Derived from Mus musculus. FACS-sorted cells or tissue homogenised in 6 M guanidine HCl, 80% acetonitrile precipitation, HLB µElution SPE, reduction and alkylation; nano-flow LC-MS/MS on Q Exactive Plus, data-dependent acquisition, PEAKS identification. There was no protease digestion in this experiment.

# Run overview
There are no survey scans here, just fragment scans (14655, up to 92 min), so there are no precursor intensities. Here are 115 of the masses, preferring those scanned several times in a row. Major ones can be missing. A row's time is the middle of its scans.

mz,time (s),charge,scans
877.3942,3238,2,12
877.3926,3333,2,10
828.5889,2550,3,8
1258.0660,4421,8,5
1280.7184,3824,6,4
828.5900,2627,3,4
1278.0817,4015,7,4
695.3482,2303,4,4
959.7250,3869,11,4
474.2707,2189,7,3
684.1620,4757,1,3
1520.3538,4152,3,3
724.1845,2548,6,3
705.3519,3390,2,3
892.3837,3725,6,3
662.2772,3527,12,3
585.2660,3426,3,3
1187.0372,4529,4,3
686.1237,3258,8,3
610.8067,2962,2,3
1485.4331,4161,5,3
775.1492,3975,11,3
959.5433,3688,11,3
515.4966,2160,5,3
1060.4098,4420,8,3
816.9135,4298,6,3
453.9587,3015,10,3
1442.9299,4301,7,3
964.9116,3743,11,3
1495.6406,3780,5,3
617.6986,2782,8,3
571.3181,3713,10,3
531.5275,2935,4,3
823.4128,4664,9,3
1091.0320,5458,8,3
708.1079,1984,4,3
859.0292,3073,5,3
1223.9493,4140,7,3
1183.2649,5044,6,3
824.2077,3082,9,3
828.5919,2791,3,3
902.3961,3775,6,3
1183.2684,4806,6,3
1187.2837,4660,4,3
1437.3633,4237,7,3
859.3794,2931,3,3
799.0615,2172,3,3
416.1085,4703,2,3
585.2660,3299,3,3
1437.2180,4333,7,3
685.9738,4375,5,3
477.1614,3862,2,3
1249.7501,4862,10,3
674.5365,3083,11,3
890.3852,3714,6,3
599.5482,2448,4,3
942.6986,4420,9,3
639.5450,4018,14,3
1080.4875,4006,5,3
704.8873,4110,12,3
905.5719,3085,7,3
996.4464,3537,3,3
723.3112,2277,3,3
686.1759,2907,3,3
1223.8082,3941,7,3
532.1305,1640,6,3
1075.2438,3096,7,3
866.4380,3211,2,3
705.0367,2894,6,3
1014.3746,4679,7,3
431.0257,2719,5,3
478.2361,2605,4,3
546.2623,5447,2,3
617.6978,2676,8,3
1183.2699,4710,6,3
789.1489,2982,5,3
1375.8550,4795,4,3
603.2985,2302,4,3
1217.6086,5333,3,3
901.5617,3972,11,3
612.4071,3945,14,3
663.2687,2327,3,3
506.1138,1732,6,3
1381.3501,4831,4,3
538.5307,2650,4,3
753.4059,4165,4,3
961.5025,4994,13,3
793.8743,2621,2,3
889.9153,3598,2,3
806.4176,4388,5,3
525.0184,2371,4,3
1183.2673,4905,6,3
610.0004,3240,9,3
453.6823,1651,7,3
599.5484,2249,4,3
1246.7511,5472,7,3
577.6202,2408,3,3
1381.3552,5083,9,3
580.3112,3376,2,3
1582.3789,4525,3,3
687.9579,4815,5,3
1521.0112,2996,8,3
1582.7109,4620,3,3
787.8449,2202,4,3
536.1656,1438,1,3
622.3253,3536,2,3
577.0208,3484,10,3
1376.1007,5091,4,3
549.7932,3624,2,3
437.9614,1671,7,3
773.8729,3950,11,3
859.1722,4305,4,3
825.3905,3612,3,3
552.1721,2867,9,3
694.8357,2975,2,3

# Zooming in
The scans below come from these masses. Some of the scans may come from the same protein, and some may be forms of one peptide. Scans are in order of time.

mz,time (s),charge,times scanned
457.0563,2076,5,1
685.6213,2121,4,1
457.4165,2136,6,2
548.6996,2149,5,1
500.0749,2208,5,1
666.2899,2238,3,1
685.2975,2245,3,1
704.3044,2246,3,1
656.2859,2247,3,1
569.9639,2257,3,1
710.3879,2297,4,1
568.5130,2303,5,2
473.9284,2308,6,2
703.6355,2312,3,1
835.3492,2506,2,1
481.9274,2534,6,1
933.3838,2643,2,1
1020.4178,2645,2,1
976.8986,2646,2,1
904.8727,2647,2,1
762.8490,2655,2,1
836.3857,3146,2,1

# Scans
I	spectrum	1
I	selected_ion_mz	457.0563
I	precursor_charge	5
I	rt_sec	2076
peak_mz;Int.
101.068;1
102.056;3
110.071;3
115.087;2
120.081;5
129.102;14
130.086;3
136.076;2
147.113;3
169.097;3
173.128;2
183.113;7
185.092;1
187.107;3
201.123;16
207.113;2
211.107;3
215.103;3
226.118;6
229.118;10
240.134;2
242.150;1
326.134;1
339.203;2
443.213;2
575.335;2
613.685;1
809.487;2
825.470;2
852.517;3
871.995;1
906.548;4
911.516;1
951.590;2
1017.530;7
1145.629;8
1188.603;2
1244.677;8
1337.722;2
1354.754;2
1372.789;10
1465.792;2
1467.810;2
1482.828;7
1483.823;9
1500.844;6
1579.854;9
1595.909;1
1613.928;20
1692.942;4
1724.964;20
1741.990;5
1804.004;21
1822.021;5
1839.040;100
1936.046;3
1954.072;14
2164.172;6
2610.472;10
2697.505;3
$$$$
Fragment assignments:
| m/z | ion |
|---|---|
| 147.113 | y1 +K |
| 1017.530 | y8 |
| 1145.629 | y9 +K |
| 1372.789 | y11 +KV |
| 1500.844 | y12 +Q |
| 1613.928 | y13 +I |
| 1741.990 | y14 +Q |
| 1839.040 | y15 +P |
| 613.685 | y15^3 |
| 1954.072 | y16 +D |
| 229.118 | b2 +VE |
| 443.213 | b4 +VD |
| 129.102 | y1-H2O |
| 130.086 | y1-NH3 |
| 1482.828 | y12-H2O |
| 1483.823 | y12-NH3 |
| 1595.909 | y13-H2O |
| 1724.964 | y14-NH3 |
| 1822.021 | y15-NH3 |
| 911.516 | y15-NH3^2 |
| 1936.046 | y16-H2O |
| 2164.172 | y18-H2O |
| 211.107 | b2-H2O |
| 201.123 | a2 |
| 187.107 | int VD-CO |
| 215.103 | int VD |
| 226.118 | int PQ |
| 242.150 | int QI |
| 339.203 | int PQI |
| 102.056 | immonium E |
Matches:
- VEVDPQIQKVKSQEREQIK | 99%
Source protein: Keratin, type II cytoskeletal 1 (Krt1, P04104) (or a close relative)

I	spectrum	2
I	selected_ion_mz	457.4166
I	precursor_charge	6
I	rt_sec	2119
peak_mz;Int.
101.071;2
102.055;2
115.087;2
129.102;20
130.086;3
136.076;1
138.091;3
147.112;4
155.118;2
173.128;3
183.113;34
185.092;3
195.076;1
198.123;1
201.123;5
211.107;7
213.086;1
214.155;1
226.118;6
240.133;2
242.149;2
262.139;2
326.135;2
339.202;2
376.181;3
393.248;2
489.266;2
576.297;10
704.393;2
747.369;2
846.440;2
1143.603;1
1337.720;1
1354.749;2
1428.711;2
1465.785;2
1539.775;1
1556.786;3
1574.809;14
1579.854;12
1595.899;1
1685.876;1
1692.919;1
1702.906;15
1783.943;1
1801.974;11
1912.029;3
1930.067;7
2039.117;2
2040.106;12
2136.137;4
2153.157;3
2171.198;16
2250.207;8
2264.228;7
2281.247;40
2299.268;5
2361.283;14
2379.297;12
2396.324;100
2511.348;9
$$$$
Fragment assignments:
| m/z | ion |
|---|---|
| 147.112 | y1 +K |
| 262.139 | y2 +D |
| 376.181 | y3 +N |
| 489.266 | y4 +L |
| 576.297 | y5 +S |
| 704.393 | y6 +K |
| 1574.809 | y13 |
| 1702.906 | y14 +K |
| 1801.974 | y15 +V |
| 1930.067 | y16 +K |
| 2171.198 | y18 +IQ |
| 2299.268 | y19 +Q |
| 2396.324 | y20 +P |
| 2511.348 | y21 +D |
| 129.102 | y1-H2O |
| 130.086 | y1-NH3 |
| 1556.786 | y13-H2O |
| 1685.876 | y14-NH3 |
| 2040.106 | y17-H2O |
| 2281.247 | y19-H2O |
| 2379.297 | y20-NH3 |
| 211.107 | b2-H2O |
| 326.135 | b3-H2O |
| 102.055 | a1 |
| 201.123 | a2 |
| 185.092 | int DP-CO |
| 198.123 | int PQ-CO |
| 213.086 | int DP |
| 214.155 | int QI-CO |
| 226.118 | int PQ |
| 242.149 | int QI |
| 339.202 | int PQI |
| 101.071 | immonium Q |
Matches:
- EVDPQIQKVKSQEREQIKSLNDK | 99%
Source protein: Keratin, type II cytoskeletal 1 (Krt1, P04104) (or a close relative)

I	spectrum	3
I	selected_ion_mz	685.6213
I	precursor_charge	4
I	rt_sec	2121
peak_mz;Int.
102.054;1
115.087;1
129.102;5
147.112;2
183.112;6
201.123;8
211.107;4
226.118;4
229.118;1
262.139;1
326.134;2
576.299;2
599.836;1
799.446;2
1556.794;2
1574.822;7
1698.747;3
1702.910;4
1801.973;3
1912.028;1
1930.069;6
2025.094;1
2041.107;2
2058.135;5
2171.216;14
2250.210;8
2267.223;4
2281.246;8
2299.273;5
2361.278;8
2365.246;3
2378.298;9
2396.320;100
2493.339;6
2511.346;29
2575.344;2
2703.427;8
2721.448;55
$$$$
Same neutral mass as scan 2, at another charge and at about the same time. Shared peaks include that scan's y13, y14, y15, y16, y18, y19, y20 and y21.
Fragment assignments:
| m/z | ion |
|---|---|
| 147.112 | y1 +K |
| 262.139 | y2 +D |
| 576.299 | y5 +SLN |
| 1574.822 | y13 |
| 1702.910 | y14 +K |
| 1801.973 | y15 +V |
| 1930.069 | y16 +K |
| 2058.135 | y17 +Q |
| 2171.216 | y18 +I |
| 2299.273 | y19 +Q |
| 2396.320 | y20 +P |
| 799.446 | y20^3 |
| 599.836 | y20^4 |
| 2511.346 | y21 +D |
| 229.118 | b2 +EV |
| 129.102 | y1-H2O |
| 1556.794 | y13-H2O |
| 2041.107 | y17-NH3 |
| 2281.246 | y19-H2O |
| 2378.298 | y20-H2O |
| 2493.339 | y21-H2O |
| 211.107 | b2-H2O |
| 326.134 | b3-H2O |
| 2575.344 | b22-H2O |
| 102.054 | a1 |
| 201.123 | a2 |
| 226.118 | int PQ |
Matches:
- EVDPQIQKVKSQEREQIKSLNDK | 99%
Source protein: Keratin, type II cytoskeletal 1 (Krt1, P04104) (or a close relative)

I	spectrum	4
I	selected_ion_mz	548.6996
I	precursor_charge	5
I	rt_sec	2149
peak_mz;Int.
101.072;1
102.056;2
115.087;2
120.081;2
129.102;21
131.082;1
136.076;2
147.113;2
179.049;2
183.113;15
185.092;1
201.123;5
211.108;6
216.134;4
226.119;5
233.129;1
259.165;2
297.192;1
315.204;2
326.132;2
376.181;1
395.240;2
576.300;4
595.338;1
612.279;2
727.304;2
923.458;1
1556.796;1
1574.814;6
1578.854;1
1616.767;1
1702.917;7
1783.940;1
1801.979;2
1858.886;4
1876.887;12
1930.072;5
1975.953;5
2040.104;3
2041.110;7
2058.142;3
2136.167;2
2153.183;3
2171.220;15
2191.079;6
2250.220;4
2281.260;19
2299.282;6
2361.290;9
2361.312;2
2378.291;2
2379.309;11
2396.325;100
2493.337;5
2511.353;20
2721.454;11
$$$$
Same neutral mass as scan 3, at another charge and at about the same time. The peaks in common include that scan's y14, y15, y16, y17, y18, y19, y20 and y21.
Fragment assignments:
| m/z | ion |
|---|---|
| 147.113 | y1 +K |
| 376.181 | y3 +ND |
| 576.300 | y5 +SL |
| 1574.814 | y13 |
| 1702.917 | y14 +K |
| 1801.979 | y15 +V |
| 1930.072 | y16 +K |
| 2058.142 | y17 +Q |
| 2171.220 | y18 +I |
| 2299.282 | y19 +Q |
| 2396.325 | y20 +P |
| 2511.353 | y21 +D |
| 129.102 | y1-H2O |
| 1556.796 | y13-H2O |
| 2040.104 | y17-H2O |
| 2041.110 | y17-NH3 |
| 2153.183 | y18-H2O |
| 2281.260 | y19-H2O |
| 2378.291 | y20-H2O |
| 2379.309 | y20-NH3 |
| 2493.337 | y21-H2O |
| 211.108 | b2-H2O |
| 326.132 | b3-H2O |
| 102.056 | a1 |
| 201.123 | a2 |
| 216.134 | int KS |
| 226.119 | int PQ |
| 297.192 | int VKS-H2O |
| 315.204 | int VKS |
| 101.072 | immonium Q |
Matches:
- EVDPQIQKVKSQEREQIKSLNDK | 99%
Source protein: Keratin, type II cytoskeletal 1 (Krt1, P04104) (or a close relative)

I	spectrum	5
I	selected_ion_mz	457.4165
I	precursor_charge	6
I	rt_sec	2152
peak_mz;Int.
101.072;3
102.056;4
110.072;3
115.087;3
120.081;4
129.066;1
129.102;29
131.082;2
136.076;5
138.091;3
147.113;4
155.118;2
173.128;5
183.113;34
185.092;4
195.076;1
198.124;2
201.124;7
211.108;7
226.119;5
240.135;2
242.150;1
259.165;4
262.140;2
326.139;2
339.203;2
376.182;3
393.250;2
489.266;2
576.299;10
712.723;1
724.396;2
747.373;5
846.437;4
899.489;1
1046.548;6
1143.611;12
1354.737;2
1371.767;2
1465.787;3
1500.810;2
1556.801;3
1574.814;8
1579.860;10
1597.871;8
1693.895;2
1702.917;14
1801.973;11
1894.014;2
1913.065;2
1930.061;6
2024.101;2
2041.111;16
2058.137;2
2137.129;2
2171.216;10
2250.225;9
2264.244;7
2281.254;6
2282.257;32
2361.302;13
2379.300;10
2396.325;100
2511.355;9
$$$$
The same precursor as scan 2. The peaks in common include scan 2's y5, y13, y14, y15, y16, y18, y20 and y21.
Fragment assignments:
| m/z | ion |
|---|---|
| 147.113 | y1 +K |
| 262.140 | y2 +D |
| 376.182 | y3 +N |
| 489.266 | y4 +L |
| 576.299 | y5 +S |
| 1574.814 | y13 |
| 1702.917 | y14 +K |
| 1801.973 | y15 +V |
| 1930.061 | y16 +K |
| 2058.137 | y17 +Q |
| 2171.216 | y18 +I |
| 2396.325 | y20 +PQ |
| 2511.355 | y21 +D |
| 129.102 | y1-H2O |
| 1556.801 | y13-H2O |
| 2041.111 | y17-NH3 |
| 2281.254 | y19-H2O |
| 2282.257 | y19-NH3 |
| 2379.300 | y20-NH3 |
| 211.108 | b2-H2O |
| 326.139 | b3-H2O |
| 102.056 | a1 |
| 201.124 | a2 |
| 198.124 | int PQ-CO |
| 226.119 | int PQ |
| 242.150 | int QI |
| 339.203 | int PQI |
| 101.072 | immonium Q |
Matches:
- EVDPQIQKVKSQEREQIKSLNDK | 99%
Source protein: Keratin, type II cytoskeletal 1 (Krt1, P04104) (or a close relative)

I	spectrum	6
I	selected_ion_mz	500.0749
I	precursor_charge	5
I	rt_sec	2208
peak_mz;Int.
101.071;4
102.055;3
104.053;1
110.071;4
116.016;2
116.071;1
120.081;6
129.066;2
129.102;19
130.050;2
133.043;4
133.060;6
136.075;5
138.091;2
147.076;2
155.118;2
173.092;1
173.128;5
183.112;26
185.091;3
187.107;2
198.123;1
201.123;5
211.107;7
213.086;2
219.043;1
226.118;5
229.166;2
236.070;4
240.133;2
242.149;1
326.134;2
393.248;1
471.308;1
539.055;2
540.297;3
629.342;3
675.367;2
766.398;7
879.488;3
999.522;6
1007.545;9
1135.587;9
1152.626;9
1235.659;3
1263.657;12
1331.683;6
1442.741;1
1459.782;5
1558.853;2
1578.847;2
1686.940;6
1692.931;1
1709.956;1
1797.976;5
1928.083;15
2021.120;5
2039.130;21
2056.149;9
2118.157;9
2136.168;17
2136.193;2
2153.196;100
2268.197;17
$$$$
Against scan 5, the neutral mass is about 243.12 Da lighter. Moved by the same mass: that scan's y3 to 133.060 (y1 here), y13 to 1331.683 (y11 here), y14 to 1459.782 (y12 here), y15 to 1558.853 (y13 here), y16 to 1686.940 (y14 here).
Fragment assignments:
| m/z | ion |
|---|---|
| 133.060 | y1 +N |
| 1331.683 | y11 |
| 1459.782 | y12 +K |
| 1558.853 | y13 +V |
| 1686.940 | y14 +K |
| 1928.083 | y16 +IQ |
| 2056.149 | y17 +Q |
| 2153.196 | y18 +P |
| 2268.197 | y19 +D |
| 1442.741 | y12-NH3 |
| 1797.976 | y15-NH3 |
| 2039.130 | y17-NH3 |
| 2136.168 | y18-NH3 |
| 211.107 | b2-H2O |
| 326.134 | b3-H2O |
| 1235.659 | b11-NH3 |
| 102.055 | a1 |
| 201.123 | a2 |
| 185.091 | int DP-CO |
| 198.123 | int PQ-CO |
| 213.086 | int DP |
| 226.118 | int PQ |
| 242.149 | int QI |
| 101.071 | immonium Q |
Matches:
- EVDPQIQKVKSQEREQIKSLN | 90%
Source protein: Keratin, type II cytoskeletal 1 (Krt1, P04104) (or a close relative)

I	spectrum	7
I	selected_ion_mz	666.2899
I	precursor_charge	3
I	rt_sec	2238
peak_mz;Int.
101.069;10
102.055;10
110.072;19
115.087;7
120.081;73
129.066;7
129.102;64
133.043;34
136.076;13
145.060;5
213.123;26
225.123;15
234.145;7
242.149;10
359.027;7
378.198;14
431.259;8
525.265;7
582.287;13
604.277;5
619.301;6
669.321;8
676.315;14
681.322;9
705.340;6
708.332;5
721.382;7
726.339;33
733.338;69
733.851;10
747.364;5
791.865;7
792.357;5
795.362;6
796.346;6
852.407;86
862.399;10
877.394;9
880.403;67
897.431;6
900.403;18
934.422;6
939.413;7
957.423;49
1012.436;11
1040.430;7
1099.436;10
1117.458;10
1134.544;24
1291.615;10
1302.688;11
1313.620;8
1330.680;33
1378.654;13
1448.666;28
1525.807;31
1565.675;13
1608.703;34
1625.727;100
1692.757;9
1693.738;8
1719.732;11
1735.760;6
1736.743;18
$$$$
Fragment assignments:
| m/z | ion |
|---|---|
| 234.145 | y2 +KS |
| 378.198 | y4 +GS |
| 525.265 | y5 +F |
| 582.287 | y6 +G |
| 669.321 | y7 +S |
| 726.339 | y8 +G |
| 900.403 | y10 +SS |
| 957.423 | y11 +G |
| 1117.458 | y12 +C[Carbamidomethyl] |
| 619.301 | b7 |
| 676.315 | b8 +G |
| 733.338 | b9 +G |
| 880.403 | b10 +F |
| 1040.430 | b11 +C[Carbamidomethyl] |
| 708.332 | y8-H2O |
| 795.362 | y9-H2O |
| 796.346 | y9-NH3 |
| 939.413 | y11-H2O |
| 1099.436 | y12-H2O |
| 862.399 | b10-H2O |
| 705.340 | a9 |
| 852.407 | a10 |
| 1012.436 | a11 |
| 120.081 | immonium F |
| 133.043 | immonium C(cam) |
Matches:
- GGGRFSGGGFC[Carbamidomethyl]GSSGSGFGSKS | 99%
Source protein: Keratin, type II cytoskeletal 1 (Krt1, P04104) (or a close relative)

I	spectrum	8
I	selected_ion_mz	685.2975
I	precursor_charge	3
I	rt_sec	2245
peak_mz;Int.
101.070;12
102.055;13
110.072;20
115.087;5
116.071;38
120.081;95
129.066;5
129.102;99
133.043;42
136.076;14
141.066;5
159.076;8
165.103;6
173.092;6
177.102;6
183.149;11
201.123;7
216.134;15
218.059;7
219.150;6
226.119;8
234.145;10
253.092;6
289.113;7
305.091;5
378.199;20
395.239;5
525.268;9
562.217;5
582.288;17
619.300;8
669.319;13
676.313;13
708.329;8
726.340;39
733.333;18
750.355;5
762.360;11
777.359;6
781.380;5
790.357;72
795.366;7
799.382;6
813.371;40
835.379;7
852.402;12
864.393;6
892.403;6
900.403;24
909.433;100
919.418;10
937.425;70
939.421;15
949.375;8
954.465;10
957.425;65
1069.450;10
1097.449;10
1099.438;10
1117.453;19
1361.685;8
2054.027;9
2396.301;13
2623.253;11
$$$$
Compared with scan 7, the neutral mass is about 57.02 Da heavier. Recurring here: that scan's y4, y5, y6, y7, y8, y10, y11 and y12. Shifted by that mass: scan 7's b7 to 676.313 (b8 here), b8 to 733.333 (b9 here), b9 to 790.357 (b10 here), b10 to 937.425 (b11 here), b11 to 1097.449 (b12 here).
Fragment assignments:
| m/z | ion |
|---|---|
| 234.145 | y2 +KS |
| 378.199 | y4 +GS |
| 525.268 | y5 +F |
| 582.288 | y6 +G |
| 669.319 | y7 +S |
| 726.340 | y8 +G |
| 813.371 | y9 +S |
| 900.403 | y10 +S |
| 957.425 | y11 +G |
| 1117.453 | y12 +C[Carbamidomethyl] |
| 676.313 | b8 |
| 733.333 | b9 +G |
| 790.357 | b10 +G |
| 937.425 | b11 +F |
| 1097.449 | b12 +C[Carbamidomethyl] |
| 216.134 | y2-H2O |
| 708.329 | y8-H2O |
| 795.366 | y9-H2O |
| 939.421 | y11-H2O |
| 1099.438 | y12-H2O |
| 919.418 | b11-H2O |
| 762.360 | a10 |
| 909.433 | a11 |
| 218.059 | int C[Carbamidomethyl]G |
| 289.113 | int GSSG |
| 305.091 | int C[Carbamidomethyl]GS |
| 120.081 | immonium F |
| 133.043 | immonium C(cam) |
Matches:
- GGGGRFSGGGFC[Carbamidomethyl]GSSGSGFGSKS | 99%
Source protein: Keratin, type II cytoskeletal 1 (Krt1, P04104) (or a close relative)

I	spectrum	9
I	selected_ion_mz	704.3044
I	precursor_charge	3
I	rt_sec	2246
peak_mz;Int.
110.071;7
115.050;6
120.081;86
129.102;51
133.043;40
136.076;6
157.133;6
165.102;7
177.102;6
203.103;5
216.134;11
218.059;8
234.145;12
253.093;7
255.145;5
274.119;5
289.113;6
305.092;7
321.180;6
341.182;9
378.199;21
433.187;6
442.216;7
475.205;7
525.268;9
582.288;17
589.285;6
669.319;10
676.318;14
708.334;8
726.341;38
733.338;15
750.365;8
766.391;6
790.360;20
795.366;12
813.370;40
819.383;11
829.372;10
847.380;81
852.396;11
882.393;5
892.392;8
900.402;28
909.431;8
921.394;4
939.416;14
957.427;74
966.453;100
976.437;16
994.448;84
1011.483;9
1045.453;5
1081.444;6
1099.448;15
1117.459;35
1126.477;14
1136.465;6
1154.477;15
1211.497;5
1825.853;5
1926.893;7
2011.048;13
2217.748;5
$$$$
Against scan 8, the neutral mass is about 57.02 Da heavier. The peaks in common include scan 8's y5, y6, y7, y8, y9, y10, y11 and y12. Shifted by that mass: scan 8's b8 to 733.338 (b9 here), b9 to 790.360 (b10 here), b10 to 847.380 (b11 here), b11 to 994.448 (b12 here), b12 to 1154.477 (b13 here).
Fragment assignments:
| m/z | ion |
|---|---|
| 234.145 | y2 +KS |
| 321.180 | y3 +S |
| 378.199 | y4 +G |
| 525.268 | y5 +F |
| 582.288 | y6 +G |
| 669.319 | y7 +S |
| 726.341 | y8 +G |
| 813.370 | y9 +S |
| 900.402 | y10 +S |
| 957.427 | y11 +G |
| 1117.459 | y12 +C[Carbamidomethyl] |
| 115.050 | b2 +GG |
| 442.216 | b6 |
| 589.285 | b7 +F |
| 676.318 | b8 +S |
| 733.338 | b9 +G |
| 790.360 | b10 +G |
| 847.380 | b11 +G |
| 994.448 | b12 +F |
| 1154.477 | b13 +C[Carbamidomethyl] |
| 1211.497 | b14 +G |
| 216.134 | y2-H2O |
| 708.334 | y8-H2O |
| 795.366 | y9-H2O |
| 882.393 | y10-H2O |
| 939.416 | y11-H2O |
| 1099.448 | y12-H2O |
| 829.372 | b11-H2O |
| 976.437 | b12-H2O |
| 1136.465 | b13-H2O |
| 819.383 | a11 |
| 966.453 | a12 |
| 218.059 | int C[Carbamidomethyl]G |
| 289.113 | int GSSG |
| 305.092 | int C[Carbamidomethyl]GS |
| 120.081 | immonium F |
| 133.043 | immonium C(cam) |
Matches:
- GGGGGRFSGGGFC[Carbamidomethyl]GSSGSGFGSKS | 99%
Source protein: Keratin, type II cytoskeletal 1 (Krt1, P04104) (or a close relative)

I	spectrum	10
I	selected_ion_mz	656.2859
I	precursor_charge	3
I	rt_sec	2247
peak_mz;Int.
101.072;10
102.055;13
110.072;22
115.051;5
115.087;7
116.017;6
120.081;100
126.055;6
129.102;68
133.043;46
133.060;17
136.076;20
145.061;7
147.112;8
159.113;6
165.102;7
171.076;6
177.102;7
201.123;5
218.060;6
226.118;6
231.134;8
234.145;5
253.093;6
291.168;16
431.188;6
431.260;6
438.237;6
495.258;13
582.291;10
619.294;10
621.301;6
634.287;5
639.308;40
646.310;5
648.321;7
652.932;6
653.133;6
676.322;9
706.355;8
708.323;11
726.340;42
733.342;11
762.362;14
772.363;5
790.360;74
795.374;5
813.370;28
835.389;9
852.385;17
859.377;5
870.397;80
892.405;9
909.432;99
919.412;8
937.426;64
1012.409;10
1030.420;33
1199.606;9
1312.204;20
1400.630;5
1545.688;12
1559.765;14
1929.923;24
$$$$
Compared with scan 8, this peptide measures about 87.03 Da lighter. The peaks in common include scan 8's b8, b9, b10 and b11. Shifted by that mass: that scan's y2 to 147.112 (y1 here), y4 to 291.168 (y3 here), y5 to 438.237 (y4 here), y6 to 495.258 (y5 here), y7 to 582.291 (y6 here).
Fragment assignments:
| m/z | ion |
|---|---|
| 147.112 | y1 +K |
| 234.145 | y2 +S |
| 291.168 | y3 +G |
| 438.237 | y4 +F |
| 495.258 | y5 +G |
| 582.291 | y6 +S |
| 639.308 | y7 +G |
| 726.340 | y8 +S |
| 813.370 | y9 +S |
| 870.397 | y10 +G |
| 1030.420 | y11 +C[Carbamidomethyl] |
| 115.051 | b2 +GG |
| 619.294 | b7 |
| 676.322 | b8 +G |
| 733.342 | b9 +G |
| 790.360 | b10 +G |
| 937.426 | b11 +F |
| 129.102 | y1-H2O |
| 621.301 | y7-H2O |
| 708.323 | y8-H2O |
| 795.374 | y9-H2O |
| 852.385 | y10-H2O |
| 1012.409 | y11-H2O |
| 772.363 | b10-H2O |
| 919.412 | b11-H2O |
| 648.321 | a8 |
| 762.362 | a10 |
| 909.432 | a11 |
| 145.061 | int SG |
| 218.060 | int C[Carbamidomethyl]G |
| 120.081 | immonium F |
| 133.043 | immonium C(cam) |
Matches:
- GGGGRFSGGGFC[Carbamidomethyl]GSSGSGFGSK | 99%
Source protein: Keratin, type II cytoskeletal 1 (Krt1, P04104) (or a close relative)

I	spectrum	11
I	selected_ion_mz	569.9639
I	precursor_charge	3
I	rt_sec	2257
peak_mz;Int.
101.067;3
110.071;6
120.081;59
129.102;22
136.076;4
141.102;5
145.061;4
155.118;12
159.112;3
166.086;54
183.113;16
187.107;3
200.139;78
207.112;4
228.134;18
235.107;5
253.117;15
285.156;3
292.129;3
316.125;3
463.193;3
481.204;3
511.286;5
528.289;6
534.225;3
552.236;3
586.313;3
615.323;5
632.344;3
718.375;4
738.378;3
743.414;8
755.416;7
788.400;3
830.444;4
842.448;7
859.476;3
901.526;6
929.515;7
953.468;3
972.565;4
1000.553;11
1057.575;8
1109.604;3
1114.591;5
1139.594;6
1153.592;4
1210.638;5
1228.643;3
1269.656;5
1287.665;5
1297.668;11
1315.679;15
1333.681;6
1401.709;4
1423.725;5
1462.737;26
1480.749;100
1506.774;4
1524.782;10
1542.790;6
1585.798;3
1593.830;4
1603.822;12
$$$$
Fragment assignments:
| m/z | ion |
|---|---|
| 166.086 | y1 +F |
| 253.117 | y2 +S |
| 481.204 | y6 |
| 552.236 | y7 +A |
| 953.468 | y11 |
| 1153.592 | y13 +SI |
| 1423.725 | y16 +GGR |
| 1480.749 | y17 +G |
| 1593.830 | y18 +L |
| 228.134 | b2 +NL |
| 285.156 | b3 +G |
| 755.416 | b8 |
| 842.448 | b9 +S |
| 1057.575 | b11 +KS |
| 1542.790 | b18 |
| 235.107 | y2-H2O |
| 292.129 | y3-H2O |
| 463.193 | y6-H2O |
| 534.225 | y7-H2O |
| 1462.737 | y17-H2O |
| 1524.782 | b18-H2O |
| 200.139 | a2 |
| 145.061 | int GS |
| 159.112 | int SV-CO |
| 187.107 | int SV |
| 120.081 | immonium F |
Matches:
- NLGGGRSISKSVAGGGGSF | 99%
Source protein: Keratin, type II cytoskeletal 1 (Krt1, P04104) (or a close relative)

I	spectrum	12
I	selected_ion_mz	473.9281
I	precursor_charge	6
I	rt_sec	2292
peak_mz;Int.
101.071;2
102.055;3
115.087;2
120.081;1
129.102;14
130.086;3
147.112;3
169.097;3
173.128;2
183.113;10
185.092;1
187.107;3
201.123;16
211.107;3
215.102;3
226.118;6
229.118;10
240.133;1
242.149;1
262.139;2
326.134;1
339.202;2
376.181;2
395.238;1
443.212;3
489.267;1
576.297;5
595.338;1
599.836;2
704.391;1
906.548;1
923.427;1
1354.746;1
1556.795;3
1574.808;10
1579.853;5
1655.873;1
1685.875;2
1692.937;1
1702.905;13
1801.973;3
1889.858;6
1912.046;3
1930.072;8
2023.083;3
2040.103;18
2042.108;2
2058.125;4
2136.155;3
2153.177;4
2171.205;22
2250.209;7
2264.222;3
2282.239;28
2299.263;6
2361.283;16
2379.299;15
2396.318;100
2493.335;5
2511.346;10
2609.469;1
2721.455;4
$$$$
Compared with scan 4, this peptide measures about 99.06 Da heavier. Shared peaks include that scan's y14, y15, y16, y17, y18, y19, y20 and y21.
Fragment assignments:
| m/z | ion |
|---|---|
| 147.112 | y1 +K |
| 262.139 | y2 +D |
| 376.181 | y3 +N |
| 489.267 | y4 +L |
| 576.297 | y5 +S |
| 704.391 | y6 +K |
| 1574.808 | y13 |
| 1702.905 | y14 +K |
| 1801.973 | y15 +V |
| 1930.072 | y16 +K |
| 2058.125 | y17 +Q |
| 2171.205 | y18 +I |
| 2299.263 | y19 +Q |
| 2396.318 | y20 +P |
| 2511.346 | y21 +D |
| 229.118 | b2 +VE |
| 443.212 | b4 +VD |
| 129.102 | y1-H2O |
| 130.086 | y1-NH3 |
| 1556.795 | y13-H2O |
| 1685.875 | y14-NH3 |
| 1912.046 | y16-H2O |
| 2040.103 | y17-H2O |
| 2282.239 | y19-NH3 |
| 2379.299 | y20-NH3 |
| 2493.335 | y21-H2O |
| 2721.455 | y23-H2O |
| 211.107 | b2-H2O |
| 201.123 | a2 |
| 187.107 | int VD-CO |
| 215.102 | int VD |
| 226.118 | int PQ |
| 242.149 | int QI |
| 339.202 | int PQI |
| 101.071 | immonium Q |
| 102.055 | immonium E |
Matches:
- VEVDPQIQKVKSQEREQIKSLNDK | 99%
Source protein: Keratin, type II cytoskeletal 1 (Krt1, P04104) (or a close relative)

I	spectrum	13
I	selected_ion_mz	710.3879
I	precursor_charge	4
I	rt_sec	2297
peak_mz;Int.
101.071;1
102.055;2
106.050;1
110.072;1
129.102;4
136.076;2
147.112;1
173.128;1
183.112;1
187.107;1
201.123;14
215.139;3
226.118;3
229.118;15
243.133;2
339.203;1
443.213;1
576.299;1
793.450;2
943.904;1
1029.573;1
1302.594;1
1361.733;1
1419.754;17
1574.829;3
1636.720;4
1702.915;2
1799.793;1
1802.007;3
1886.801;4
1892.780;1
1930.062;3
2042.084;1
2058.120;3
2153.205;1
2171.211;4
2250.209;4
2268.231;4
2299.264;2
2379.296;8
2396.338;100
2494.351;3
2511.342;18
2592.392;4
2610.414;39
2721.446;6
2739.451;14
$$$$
Same neutral mass as scan 12, in a different charge state and at about the same time. Shared peaks include that scan's y13, y14, y16, y17, y18, y19, y20 and y21.
Fragment assignments:
| m/z | ion |
|---|---|
| 147.112 | y1 +K |
| 576.299 | y5 |
| 1574.829 | y13 |
| 1702.915 | y14 +K |
| 1930.062 | y16 +KV |
| 2058.120 | y17 +Q |
| 1029.573 | y17^2 |
| 2171.211 | y18 +I |
| 2299.264 | y19 +Q |
| 2396.338 | y20 +P |
| 2511.342 | y21 +D |
| 2610.414 | y22 +V |
| 2739.451 | y23 +E |
| 229.118 | b2 +VE |
| 443.213 | b4 +VD |
| 129.102 | y1-H2O |
| 2153.205 | y18-H2O |
| 2379.296 | y20-NH3 |
| 2494.351 | y21-NH3 |
| 2592.392 | y22-H2O |
| 2721.446 | y23-H2O |
| 1361.733 | y23-NH3^2 |
| 201.123 | a2 |
| 226.118 | int PQ |
| 339.203 | int PQI |
| 101.071 | immonium Q |
| 102.055 | immonium E |
Matches:
- VEVDPQIQKVKSQEREQIKSLNDK | 99%
Source protein: Keratin, type II cytoskeletal 1 (Krt1, P04104) (or a close relative)

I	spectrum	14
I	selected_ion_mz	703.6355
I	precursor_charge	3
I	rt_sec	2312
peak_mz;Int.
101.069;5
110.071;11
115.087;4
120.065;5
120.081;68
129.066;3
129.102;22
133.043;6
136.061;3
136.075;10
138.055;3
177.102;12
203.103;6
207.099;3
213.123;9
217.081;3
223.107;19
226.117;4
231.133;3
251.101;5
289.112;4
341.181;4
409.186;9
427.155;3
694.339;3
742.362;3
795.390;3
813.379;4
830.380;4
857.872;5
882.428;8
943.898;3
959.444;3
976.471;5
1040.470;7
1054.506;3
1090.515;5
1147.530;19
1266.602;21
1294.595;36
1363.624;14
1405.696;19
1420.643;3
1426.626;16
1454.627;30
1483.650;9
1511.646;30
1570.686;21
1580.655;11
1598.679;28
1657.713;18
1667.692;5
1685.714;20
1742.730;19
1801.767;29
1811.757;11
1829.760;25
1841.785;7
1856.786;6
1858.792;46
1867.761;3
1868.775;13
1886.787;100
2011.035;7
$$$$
Fragment assignments:
| m/z | ion |
|---|---|
| 223.107 | y2 +FG |
| 1580.655 | y17 |
| 742.362 | b9 |
| 976.471 | b11 +FS |
| 1090.515 | b13 +GG |
| 1147.530 | b14 +G |
| 1294.595 | b15 +F |
| 1454.627 | b16 +C[Carbamidomethyl] |
| 1511.646 | b17 +G |
| 1598.679 | b18 +S |
| 1685.714 | b19 +S |
| 1742.730 | b20 +G |
| 1829.760 | b21 +S |
| 1886.787 | b22 +G |
| 943.898 | b22^2 |
| 959.444 | b11-NH3 |
| 1667.692 | b19-H2O |
| 1811.757 | b21-H2O |
| 1868.775 | b22-H2O |
| 1266.602 | a15 |
| 1426.626 | a16 |
| 1483.650 | a17 |
| 1570.686 | a18 |
| 1657.713 | a19 |
| 1801.767 | a21 |
| 1858.792 | a22 |
| 289.112 | int GSSG |
| 120.081 | immonium F |
| 133.043 | immonium C(cam) |
Matches:
- RSGGGGGGRFSGGGFC[Carbamidomethyl]GSSGSGFG | 99%
Source protein: Keratin, type II cytoskeletal 1 (Krt1, P04104) (or a close relative)

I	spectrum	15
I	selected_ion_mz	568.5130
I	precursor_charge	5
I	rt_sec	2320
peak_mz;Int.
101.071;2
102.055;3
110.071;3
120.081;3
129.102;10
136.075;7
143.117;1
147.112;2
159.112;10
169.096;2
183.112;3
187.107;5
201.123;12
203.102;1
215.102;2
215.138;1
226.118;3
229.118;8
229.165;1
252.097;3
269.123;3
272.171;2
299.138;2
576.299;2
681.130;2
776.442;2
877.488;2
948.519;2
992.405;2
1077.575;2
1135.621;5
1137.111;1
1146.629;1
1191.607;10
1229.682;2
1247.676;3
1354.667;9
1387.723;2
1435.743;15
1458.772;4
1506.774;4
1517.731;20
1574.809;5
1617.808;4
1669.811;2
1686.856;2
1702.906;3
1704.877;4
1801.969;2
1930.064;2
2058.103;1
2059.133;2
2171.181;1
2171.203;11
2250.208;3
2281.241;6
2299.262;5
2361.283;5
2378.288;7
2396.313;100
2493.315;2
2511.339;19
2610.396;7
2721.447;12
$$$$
The same neutral mass as scan 12, in a different charge state and at about the same time. Shared peaks include that scan's y13, y14, y15, y16, y18, y19, y20 and y21.
Fragment assignments:
| m/z | ion |
|---|---|
| 147.112 | y1 +K |
| 576.299 | y5 |
| 1574.809 | y13 |
| 1702.906 | y14 +K |
| 1801.969 | y15 +V |
| 1930.064 | y16 +K |
| 2171.203 | y18 +IQ |
| 2299.262 | y19 +Q |
| 2396.313 | y20 +P |
| 2511.339 | y21 +D |
| 2610.396 | y22 +V |
| 229.118 | b2 +VE |
| 129.102 | y1-H2O |
| 2281.241 | y19-H2O |
| 2378.288 | y20-H2O |
| 2493.315 | y21-H2O |
| 2721.447 | y23-H2O |
| 201.123 | a2 |
| 187.107 | int VD-CO |
| 215.102 | int VD |
| 226.118 | int PQ |
| 101.071 | immonium Q |
| 102.055 | immonium E |
Matches:
- VEVDPQIQKVKSQEREQIKSLNDK | 99%
Source protein: Keratin, type II cytoskeletal 1 (Krt1, P04104) (or a close relative)

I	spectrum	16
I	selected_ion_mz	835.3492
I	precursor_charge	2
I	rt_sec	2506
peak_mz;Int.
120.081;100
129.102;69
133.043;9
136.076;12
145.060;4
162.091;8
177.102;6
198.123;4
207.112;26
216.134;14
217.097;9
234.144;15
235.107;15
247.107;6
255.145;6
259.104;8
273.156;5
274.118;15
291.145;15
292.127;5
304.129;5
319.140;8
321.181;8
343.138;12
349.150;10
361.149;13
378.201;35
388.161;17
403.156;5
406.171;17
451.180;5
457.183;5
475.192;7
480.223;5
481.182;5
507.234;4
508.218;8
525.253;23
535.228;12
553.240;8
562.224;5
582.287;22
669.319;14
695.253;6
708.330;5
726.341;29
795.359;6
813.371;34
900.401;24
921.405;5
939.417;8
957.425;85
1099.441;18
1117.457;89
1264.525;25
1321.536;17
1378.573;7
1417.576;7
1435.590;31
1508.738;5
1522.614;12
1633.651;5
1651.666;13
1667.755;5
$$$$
Against scan 7, this peptide measures about 327.16 Da lighter. Recurring here: that scan's y2, y4, y6, y7, y8, y10, y11 and y12. Shifted by that mass: scan 7's b8 to 349.150 (b4 here), b9 to 406.171 (b5 here), b10 to 553.240 (b6 here).
Fragment assignments:
| m/z | ion |
|---|---|
| 234.144 | y2 +KS |
| 321.181 | y3 +S |
| 378.201 | y4 +G |
| 582.287 | y6 +GF |
| 669.319 | y7 +S |
| 726.341 | y8 +G |
| 813.371 | y9 +S |
| 900.401 | y10 +S |
| 957.425 | y11 +G |
| 1117.457 | y12 +C[Carbamidomethyl] |
| 1264.525 | y13 +F |
| 1321.536 | y14 +G |
| 1378.573 | y15 +G |
| 1435.590 | y16 +G |
| 1522.614 | y17 +S |
| 235.107 | b2 +FS |
| 292.127 | b3 +G |
| 349.150 | b4 +G |
| 406.171 | b5 +G |
| 553.240 | b6 +F |
| 216.134 | y2-H2O |
| 708.330 | y8-H2O |
| 795.359 | y9-H2O |
| 939.417 | y11-H2O |
| 1099.441 | y12-H2O |
| 1417.576 | y16-H2O |
| 217.097 | b2-H2O |
| 274.118 | b3-H2O |
| 388.161 | b5-H2O |
| 535.228 | b6-H2O |
| 695.253 | b7-H2O |
| 207.112 | a2 |
| 145.060 | int SG |
| 255.145 | int GSK-H2O |
| 259.104 | int SGGG |
| 273.156 | int GSK |
| 319.140 | int GGGF |
| 120.081 | immonium F |
| 133.043 | immonium C(cam) |
Matches:
- FSGGGFC[Carbamidomethyl]GSSGSGFGSKS | 99%
Source protein: Keratin, type II cytoskeletal 1 (Krt1, P04104) (or a close relative)

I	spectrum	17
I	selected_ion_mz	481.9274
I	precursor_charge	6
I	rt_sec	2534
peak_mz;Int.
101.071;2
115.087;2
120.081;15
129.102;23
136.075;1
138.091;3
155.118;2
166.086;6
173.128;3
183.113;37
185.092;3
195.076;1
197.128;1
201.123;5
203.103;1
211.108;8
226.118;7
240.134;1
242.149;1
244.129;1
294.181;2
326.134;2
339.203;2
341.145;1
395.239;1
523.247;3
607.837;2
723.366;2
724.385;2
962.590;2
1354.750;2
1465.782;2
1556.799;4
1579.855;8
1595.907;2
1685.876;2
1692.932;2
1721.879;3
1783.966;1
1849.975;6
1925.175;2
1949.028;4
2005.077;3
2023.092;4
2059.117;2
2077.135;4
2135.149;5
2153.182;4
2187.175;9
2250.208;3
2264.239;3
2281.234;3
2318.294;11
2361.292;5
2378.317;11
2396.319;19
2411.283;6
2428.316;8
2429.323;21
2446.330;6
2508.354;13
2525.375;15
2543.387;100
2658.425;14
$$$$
Against scan 4, this peptide measures about 147.06 Da heavier. Moved by the same mass: that scan's y1 to 294.181 (y2 here), y3 to 523.247 (y4 here), y5 to 723.366 (y6 here), y13 to 1721.879 (y14 here), y14 to 1849.975 (y15 here).
Fragment assignments:
| m/z | ion |
|---|---|
| 166.086 | y1 +F |
| 294.181 | y2 +K |
| 523.247 | y4 +ND |
| 723.366 | y6 +SL |
| 1721.879 | y14 |
| 1849.975 | y15 +K |
| 1949.028 | y16 +V |
| 2077.135 | y17 +K |
| 2318.294 | y19 +IQ |
| 2446.330 | y20 +Q |
| 2543.387 | y21 +P |
| 2658.425 | y22 +D |
| 2059.117 | y17-H2O |
| 2187.175 | y18-H2O |
| 2428.316 | y20-H2O |
| 2429.323 | y20-NH3 |
| 2525.375 | y21-H2O |
| 211.108 | b2-H2O |
| 326.134 | b3-H2O |
| 201.123 | a2 |
| 226.118 | int PQ |
| 242.149 | int QI |
| 244.129 | int DK |
| 339.203 | int PQI |
| 341.145 | int DPQ |
| 101.071 | immonium Q |
| 120.081 | immonium F |
Matches:
- EVDPQIQKVKSQEREQIKSLNDKF | 99%
Source protein: Keratin, type II cytoskeletal 1 (Krt1, P04104) (or a close relative)

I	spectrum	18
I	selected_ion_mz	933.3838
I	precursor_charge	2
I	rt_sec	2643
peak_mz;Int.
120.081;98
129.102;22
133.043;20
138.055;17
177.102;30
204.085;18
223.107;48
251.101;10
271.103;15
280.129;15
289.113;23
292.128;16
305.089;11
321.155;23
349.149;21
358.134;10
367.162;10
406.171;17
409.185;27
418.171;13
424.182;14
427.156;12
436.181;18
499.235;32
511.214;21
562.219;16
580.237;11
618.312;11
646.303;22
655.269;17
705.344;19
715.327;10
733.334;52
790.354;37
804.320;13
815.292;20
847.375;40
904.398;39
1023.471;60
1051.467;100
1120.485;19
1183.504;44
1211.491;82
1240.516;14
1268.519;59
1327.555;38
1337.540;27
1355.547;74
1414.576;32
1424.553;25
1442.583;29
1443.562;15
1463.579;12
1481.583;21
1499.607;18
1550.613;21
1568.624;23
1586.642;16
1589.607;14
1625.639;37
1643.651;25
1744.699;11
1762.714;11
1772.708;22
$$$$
Compared with scan 14, the neutral mass is about 243.13 Da lighter. Recurring here: scan 14's y2. Shifted by that mass: scan 14's b9 to 499.235 (b7 here), b11 to 733.334 (b9 here), b13 to 847.375 (b11 here), b14 to 904.398 (b12 here), b15 to 1051.467 (b13 here).
Fragment assignments:
| m/z | ion |
|---|---|
| 223.107 | y2 +FG |
| 280.129 | y3 +G |
| 367.162 | y4 +S |
| 424.182 | y5 +G |
| 511.214 | y6 +S |
| 655.269 | y8 +GS |
| 815.292 | y9 +C[Carbamidomethyl] |
| 499.235 | b7 |
| 646.303 | b8 +F |
| 733.334 | b9 +S |
| 790.354 | b10 +G |
| 847.375 | b11 +G |
| 904.398 | b12 +G |
| 1051.467 | b13 +F |
| 1211.491 | b14 +C[Carbamidomethyl] |
| 1268.519 | b15 +G |
| 1355.547 | b16 +S |
| 1442.583 | b17 +S |
| 1499.607 | b18 +G |
| 1586.642 | b19 +S |
| 1643.651 | b20 +G |
| 349.149 | y4-H2O |
| 406.171 | y5-H2O |
| 580.237 | y7-H2O |
| 715.327 | b9-H2O |
| 1337.540 | b16-H2O |
| 1481.583 | b18-H2O |
| 1568.624 | b19-H2O |
| 1625.639 | b20-H2O |
| 1772.708 | b21-H2O |
| 618.312 | a8 |
| 705.344 | a9 |
| 1023.471 | a13 |
| 1183.504 | a14 |
| 1240.516 | a15 |
| 1327.555 | a16 |
| 289.113 | int GSSG |
| 292.128 | int FSG |
| 305.089 | int C[Carbamidomethyl]GS |
| 120.081 | immonium F |
| 133.043 | immonium C(cam) |
Matches:
- GGGGGGRFSGGGFC[Carbamidomethyl]GSSGSGFG | 99%
Source protein: Keratin, type II cytoskeletal 1 (Krt1, P04104) (or a close relative)

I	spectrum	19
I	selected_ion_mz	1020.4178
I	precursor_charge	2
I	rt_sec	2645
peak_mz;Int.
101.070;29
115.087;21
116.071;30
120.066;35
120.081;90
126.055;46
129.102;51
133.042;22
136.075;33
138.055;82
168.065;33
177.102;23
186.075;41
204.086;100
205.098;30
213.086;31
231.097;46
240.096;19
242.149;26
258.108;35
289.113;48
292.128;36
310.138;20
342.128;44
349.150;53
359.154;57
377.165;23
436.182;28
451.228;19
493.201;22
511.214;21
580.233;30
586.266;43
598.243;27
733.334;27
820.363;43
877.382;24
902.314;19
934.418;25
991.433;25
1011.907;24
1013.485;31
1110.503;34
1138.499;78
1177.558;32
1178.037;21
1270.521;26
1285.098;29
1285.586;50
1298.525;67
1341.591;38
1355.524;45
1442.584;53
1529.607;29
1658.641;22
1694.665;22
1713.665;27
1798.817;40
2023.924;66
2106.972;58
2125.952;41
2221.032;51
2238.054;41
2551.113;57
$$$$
Compared with scan 18, the neutral mass is about 174.07 Da heavier. Shifted by that mass: scan 18's b8 to 820.363 (b10 here), b15 to 1442.584 (b17 here), b16 to 1529.607 (b18 here), y5 to 598.243 (y7 here).
Fragment assignments:
| m/z | ion |
|---|---|
| 310.138 | y3 +FGS |
| 511.214 | y6 +GSG |
| 598.243 | y7 +S |
| 902.314 | y10 +C[Carbamidomethyl]GS |
| 586.266 | b8 |
| 733.334 | b9 +F |
| 820.363 | b10 +S |
| 877.382 | b11 +G |
| 934.418 | b12 +G |
| 991.433 | b13 +G |
| 1138.499 | b14 +F |
| 1298.525 | b15 +C[Carbamidomethyl] |
| 1355.524 | b16 +G |
| 1442.584 | b17 +S |
| 1529.607 | b18 +S |
| 292.128 | y3-H2O |
| 349.150 | y4-H2O |
| 436.182 | y5-H2O |
| 493.201 | y6-H2O |
| 580.233 | y7-H2O |
| 1713.665 | b21-NH3 |
| 1110.503 | a14 |
| 1011.907 | p-NH3^2 |
| 289.113 | int GSSG |
| 120.081 | immonium F |
| 133.042 | immonium C(cam) |
Matches:
- SGGGGGGRFSGGGFC[Carbamidomethyl]GSSGSGFGS | 90%
Source protein: Keratin, type II cytoskeletal 1 (Krt1, P04104) (or a close relative)

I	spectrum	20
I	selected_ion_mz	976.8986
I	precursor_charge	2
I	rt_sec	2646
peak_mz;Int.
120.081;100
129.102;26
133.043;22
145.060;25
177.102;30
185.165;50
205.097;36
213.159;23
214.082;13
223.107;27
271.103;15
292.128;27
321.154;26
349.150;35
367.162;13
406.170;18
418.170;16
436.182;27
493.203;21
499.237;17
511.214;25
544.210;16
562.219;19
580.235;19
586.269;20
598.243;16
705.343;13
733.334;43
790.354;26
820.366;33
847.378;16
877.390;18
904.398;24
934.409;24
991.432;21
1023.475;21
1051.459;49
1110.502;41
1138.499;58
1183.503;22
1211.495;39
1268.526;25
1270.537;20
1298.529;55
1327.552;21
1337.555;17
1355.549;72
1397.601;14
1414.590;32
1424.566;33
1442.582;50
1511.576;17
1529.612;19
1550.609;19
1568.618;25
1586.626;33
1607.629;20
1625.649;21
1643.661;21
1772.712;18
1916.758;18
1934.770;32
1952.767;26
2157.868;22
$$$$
Compared with scan 18, the neutral mass is about 87.03 Da heavier. Shared peaks include scan 18's b12, b13, b14, b15, b16, b17, b19 and b20. Moved by the same mass: that scan's y3 to 367.162 (y4 here), y5 to 511.214 (y6 here), y6 to 598.243 (y7 here).
Fragment assignments:
| m/z | ion |
|---|---|
| 367.162 | y4 |
| 511.214 | y6 +GS |
| 598.243 | y7 +S |
| 499.237 | b7 |
| 733.334 | b9 +FS |
| 790.354 | b10 +G |
| 847.378 | b11 +G |
| 904.398 | b12 +G |
| 1051.459 | b13 +F |
| 1211.495 | b14 +C[Carbamidomethyl] |
| 1268.526 | b15 +G |
| 1355.549 | b16 +S |
| 1442.582 | b17 +S |
| 1586.626 | b19 +GS |
| 1643.661 | b20 +G |
| 145.060 | y2-H2O |
| 292.128 | y3-H2O |
| 349.150 | y4-H2O |
| 436.182 | y5-H2O |
| 493.203 | y6-H2O |
| 580.235 | y7-H2O |
| 1337.555 | b16-H2O |
| 1424.566 | b17-H2O |
| 1568.618 | b19-H2O |
| 1625.649 | b20-H2O |
| 1772.712 | b21-H2O |
| 705.343 | a9 |
| 1023.475 | a13 |
| 1183.503 | a14 |
| 1327.552 | a16 |
| 1414.590 | a17 |
| 177.102 | int GF-CO |
| 205.097 | int GF |
| 120.081 | immonium F |
| 133.043 | immonium C(cam) |
Matches:
- GGGGGGRFSGGGFC[Carbamidomethyl]GSSGSGFGS | 85%
- SGGGGGGRFSGGGFC[Carbamidomethyl]GSSGSGFG | 10%
Another sequence also explains some of the peaks.
Source protein: Keratin, type II cytoskeletal 1 (Krt1, P04104) (or a close relative)

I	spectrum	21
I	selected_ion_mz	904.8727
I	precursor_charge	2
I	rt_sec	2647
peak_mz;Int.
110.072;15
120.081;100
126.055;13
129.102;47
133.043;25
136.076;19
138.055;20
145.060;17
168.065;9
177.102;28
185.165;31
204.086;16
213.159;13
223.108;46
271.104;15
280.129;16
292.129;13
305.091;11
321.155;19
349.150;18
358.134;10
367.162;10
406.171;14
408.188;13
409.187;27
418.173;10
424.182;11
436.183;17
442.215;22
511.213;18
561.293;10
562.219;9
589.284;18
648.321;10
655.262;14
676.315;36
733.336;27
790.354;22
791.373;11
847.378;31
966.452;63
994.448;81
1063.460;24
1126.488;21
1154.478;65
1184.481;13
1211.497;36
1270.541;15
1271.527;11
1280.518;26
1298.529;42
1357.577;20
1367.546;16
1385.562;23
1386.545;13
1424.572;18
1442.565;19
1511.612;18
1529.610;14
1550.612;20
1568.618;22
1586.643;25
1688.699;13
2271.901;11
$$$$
Compared with scan 18, the neutral mass is about 57.02 Da lighter. Recurring here: that scan's y2, y3, y4, y5, y6 and y8. Moved by the same mass: that scan's b7 to 442.215 (b6 here), b8 to 589.284 (b7 here), b9 to 676.315 (b8 here), b10 to 733.336 (b9 here), b11 to 790.354 (b10 here).
Fragment assignments:
| m/z | ion |
|---|---|
| 223.108 | y2 +FG |
| 280.129 | y3 +G |
| 367.162 | y4 +S |
| 424.182 | y5 +G |
| 511.213 | y6 +S |
| 655.262 | y8 +GS |
| 442.215 | b6 |
| 589.284 | b7 +F |
| 676.315 | b8 +S |
| 733.336 | b9 +G |
| 790.354 | b10 +G |
| 847.378 | b11 +G |
| 994.448 | b12 +F |
| 1154.478 | b13 +C[Carbamidomethyl] |
| 1211.497 | b14 +G |
| 1298.529 | b15 +S |
| 1385.562 | b16 +S |
| 1529.610 | b18 +GS |
| 1586.643 | b19 +G |
| 349.150 | y4-H2O |
| 406.171 | y5-H2O |
| 1280.518 | b15-H2O |
| 1424.572 | b17-H2O |
| 1511.612 | b18-H2O |
| 1568.618 | b19-H2O |
| 648.321 | a8 |
| 966.452 | a12 |
| 1126.488 | a13 |
| 1270.541 | a15 |
| 145.060 | int SG |
| 292.129 | int FSG |
| 305.091 | int C[Carbamidomethyl]GS |
| 120.081 | immonium F |
| 133.043 | immonium C(cam) |
Matches:
- GGGGGRFSGGGFC[Carbamidomethyl]GSSGSGFG | 99%
Source protein: Keratin, type II cytoskeletal 1 (Krt1, P04104) (or a close relative)

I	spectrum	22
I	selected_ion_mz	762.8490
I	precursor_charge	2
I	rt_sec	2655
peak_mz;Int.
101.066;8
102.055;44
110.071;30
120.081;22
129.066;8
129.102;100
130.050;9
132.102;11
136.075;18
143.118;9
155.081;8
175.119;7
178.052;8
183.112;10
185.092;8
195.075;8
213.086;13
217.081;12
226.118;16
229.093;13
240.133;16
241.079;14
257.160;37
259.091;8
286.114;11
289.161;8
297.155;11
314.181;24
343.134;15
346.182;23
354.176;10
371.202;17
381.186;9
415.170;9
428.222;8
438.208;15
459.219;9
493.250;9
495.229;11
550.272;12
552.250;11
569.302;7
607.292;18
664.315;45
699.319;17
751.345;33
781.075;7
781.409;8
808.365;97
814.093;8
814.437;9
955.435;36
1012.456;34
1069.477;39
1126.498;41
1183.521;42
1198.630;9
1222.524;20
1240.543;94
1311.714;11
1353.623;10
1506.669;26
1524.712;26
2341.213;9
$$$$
Fragment assignments:
| m/z | ion |
|---|---|
| 175.119 | y1 +R |
| 289.161 | y3 +GG |
| 346.182 | y4 +G |
| 493.250 | y5 +F |
| 550.272 | y6 +G |
| 607.292 | y7 +G |
| 664.315 | y8 +G |
| 751.345 | y9 +S |
| 808.365 | y10 +G |
| 955.435 | y11 +F |
| 1012.456 | y12 +G |
| 1069.477 | y13 +G |
| 1126.498 | y14 +G |
| 1183.521 | y15 +G |
| 1240.543 | y16 +G |
| 1353.623 | y17 +L |
| 1222.524 | y16-H2O |
| 381.186 | b6-H2O |
| 438.208 | b7-H2O |
| 495.229 | b8-H2O |
| 552.250 | b9-H2O |
| 699.319 | b10-H2O |
| 229.093 | int GGGG |
| 120.081 | immonium F |
Matches:
- GGGLGGGGGFGSGGGFGGGR | 99%
Source protein: Keratin, type II cytoskeletal 1 (Krt1, P04104) (or a close relative)

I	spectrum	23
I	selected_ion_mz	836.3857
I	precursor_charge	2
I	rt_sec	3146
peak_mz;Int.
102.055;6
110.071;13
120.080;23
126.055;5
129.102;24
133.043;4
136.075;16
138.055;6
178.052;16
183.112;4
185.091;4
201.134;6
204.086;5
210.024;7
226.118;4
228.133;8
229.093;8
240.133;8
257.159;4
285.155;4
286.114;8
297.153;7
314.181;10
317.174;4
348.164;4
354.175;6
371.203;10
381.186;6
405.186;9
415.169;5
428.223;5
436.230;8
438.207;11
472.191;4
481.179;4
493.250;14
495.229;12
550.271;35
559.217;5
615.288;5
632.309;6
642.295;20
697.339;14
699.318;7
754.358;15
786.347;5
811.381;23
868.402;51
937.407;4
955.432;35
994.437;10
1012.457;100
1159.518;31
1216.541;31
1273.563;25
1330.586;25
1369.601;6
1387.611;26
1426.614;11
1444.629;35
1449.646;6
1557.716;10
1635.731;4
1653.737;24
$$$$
Fragment assignments:
| m/z | ion |
|---|---|
| 436.230 | y4 |
| 493.250 | y5 +G |
| 550.271 | y6 +G |
| 697.339 | y7 +F |
| 754.358 | y8 +G |
| 811.381 | y9 +G |
| 868.402 | y10 +G |
| 955.432 | y11 +S |
| 1012.457 | y12 +G |
| 1159.518 | y13 +F |
| 1216.541 | y14 +G |
| 1273.563 | y15 +G |
| 1330.586 | y16 +G |
| 1387.611 | y17 +G |
| 1444.629 | y18 +G |
| 1557.716 | y19 +L |
| 228.133 | b3 +GGL |
| 285.155 | b4 +G |
| 1449.646 | b19 |
| 994.437 | y12-H2O |
| 1369.601 | y17-H2O |
| 1426.614 | y18-H2O |
| 381.186 | b6-H2O |
| 438.207 | b7-H2O |
| 495.229 | b8-H2O |
| 642.295 | b9-H2O |
| 699.318 | b10-H2O |
| 786.347 | b11-H2O |
| 257.159 | a4 |
| 229.093 | int GGGG |
| 120.080 | immonium F |
Matches:
- GGLGGGGGFGSGGGFGGGRFG | 99%
Source protein: Keratin, type II cytoskeletal 1 (Krt1, P04104) (or a close relative)

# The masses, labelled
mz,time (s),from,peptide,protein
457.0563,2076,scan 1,VEVDPQIQKVKSQEREQIK,Krt1 (or a close relative)
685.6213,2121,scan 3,EVDPQIQKVKSQEREQIKSLNDK,Krt1 (or a close relative)
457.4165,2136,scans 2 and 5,EVDPQIQKVKSQEREQIKSLNDK,Krt1 (or a close relative)
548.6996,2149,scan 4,EVDPQIQKVKSQEREQIKSLNDK,Krt1 (or a close relative)
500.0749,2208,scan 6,EVDPQIQKVKSQEREQIKSLN,Krt1 (or a close relative)
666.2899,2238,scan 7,GGGRFSGGGFC[Carbamidomethyl]GSSGSGFGSKS,Krt1 (or a close relative)
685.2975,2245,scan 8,GGGGRFSGGGFC[Carbamidomethyl]GSSGSGFGSKS,Krt1 (or a close relative)
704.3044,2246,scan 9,GGGGGRFSGGGFC[Carbamidomethyl]GSSGSGFGSKS,Krt1 (or a close relative)
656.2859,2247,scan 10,GGGGRFSGGGFC[Carbamidomethyl]GSSGSGFGSK,Krt1 (or a close relative)
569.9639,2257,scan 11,NLGGGRSISKSVAGGGGSF,Krt1 (or a close relative)
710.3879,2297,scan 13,VEVDPQIQKVKSQEREQIKSLNDK,Krt1 (or a close relative)
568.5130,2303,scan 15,VEVDPQIQKVKSQEREQIKSLNDK,Krt1 (or a close relative)
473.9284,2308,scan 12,VEVDPQIQKVKSQEREQIKSLNDK,Krt1 (or a close relative)
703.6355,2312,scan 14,RSGGGGGGRFSGGGFC[Carbamidomethyl]GSSGSGFG,Krt1 (or a close relative)
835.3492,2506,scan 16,FSGGGFC[Carbamidomethyl]GSSGSGFGSKS,Krt1 (or a close relative)
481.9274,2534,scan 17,EVDPQIQKVKSQEREQIKSLNDKF,Krt1 (or a close relative)
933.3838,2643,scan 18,GGGGGGRFSGGGFC[Carbamidomethyl]GSSGSGFG,Krt1 (or a close relative)
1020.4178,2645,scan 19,SGGGGGGRFSGGGFC[Carbamidomethyl]GSSGSGFGS,Krt1 (or a close relative)
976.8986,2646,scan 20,GGGGGGRFSGGGFC[Carbamidomethyl]GSSGSGFGS,Krt1 (or a close relative)
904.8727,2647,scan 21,GGGGGRFSGGGFC[Carbamidomethyl]GSSGSGFG,Krt1 (or a close relative)
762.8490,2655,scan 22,GGGLGGGGGFGSGGGFGGGR,Krt1 (or a close relative)
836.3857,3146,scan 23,GGLGGGGGFGSGGGFGGGRFG,Krt1 (or a close relative)

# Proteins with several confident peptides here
- Scans 1, 2, 3, 4, 5, 6, 7, 8, 9, 10, 11, 12, 13, 14, 15, 16, 17, 18, 19, 20, 21, 22 and 23: 18 peptides of Keratin, type II cytoskeletal 1 (Krt1, P04104). These scans cover residues 41-67, 70-88, 128-149 and 175-199 of its 637 residues.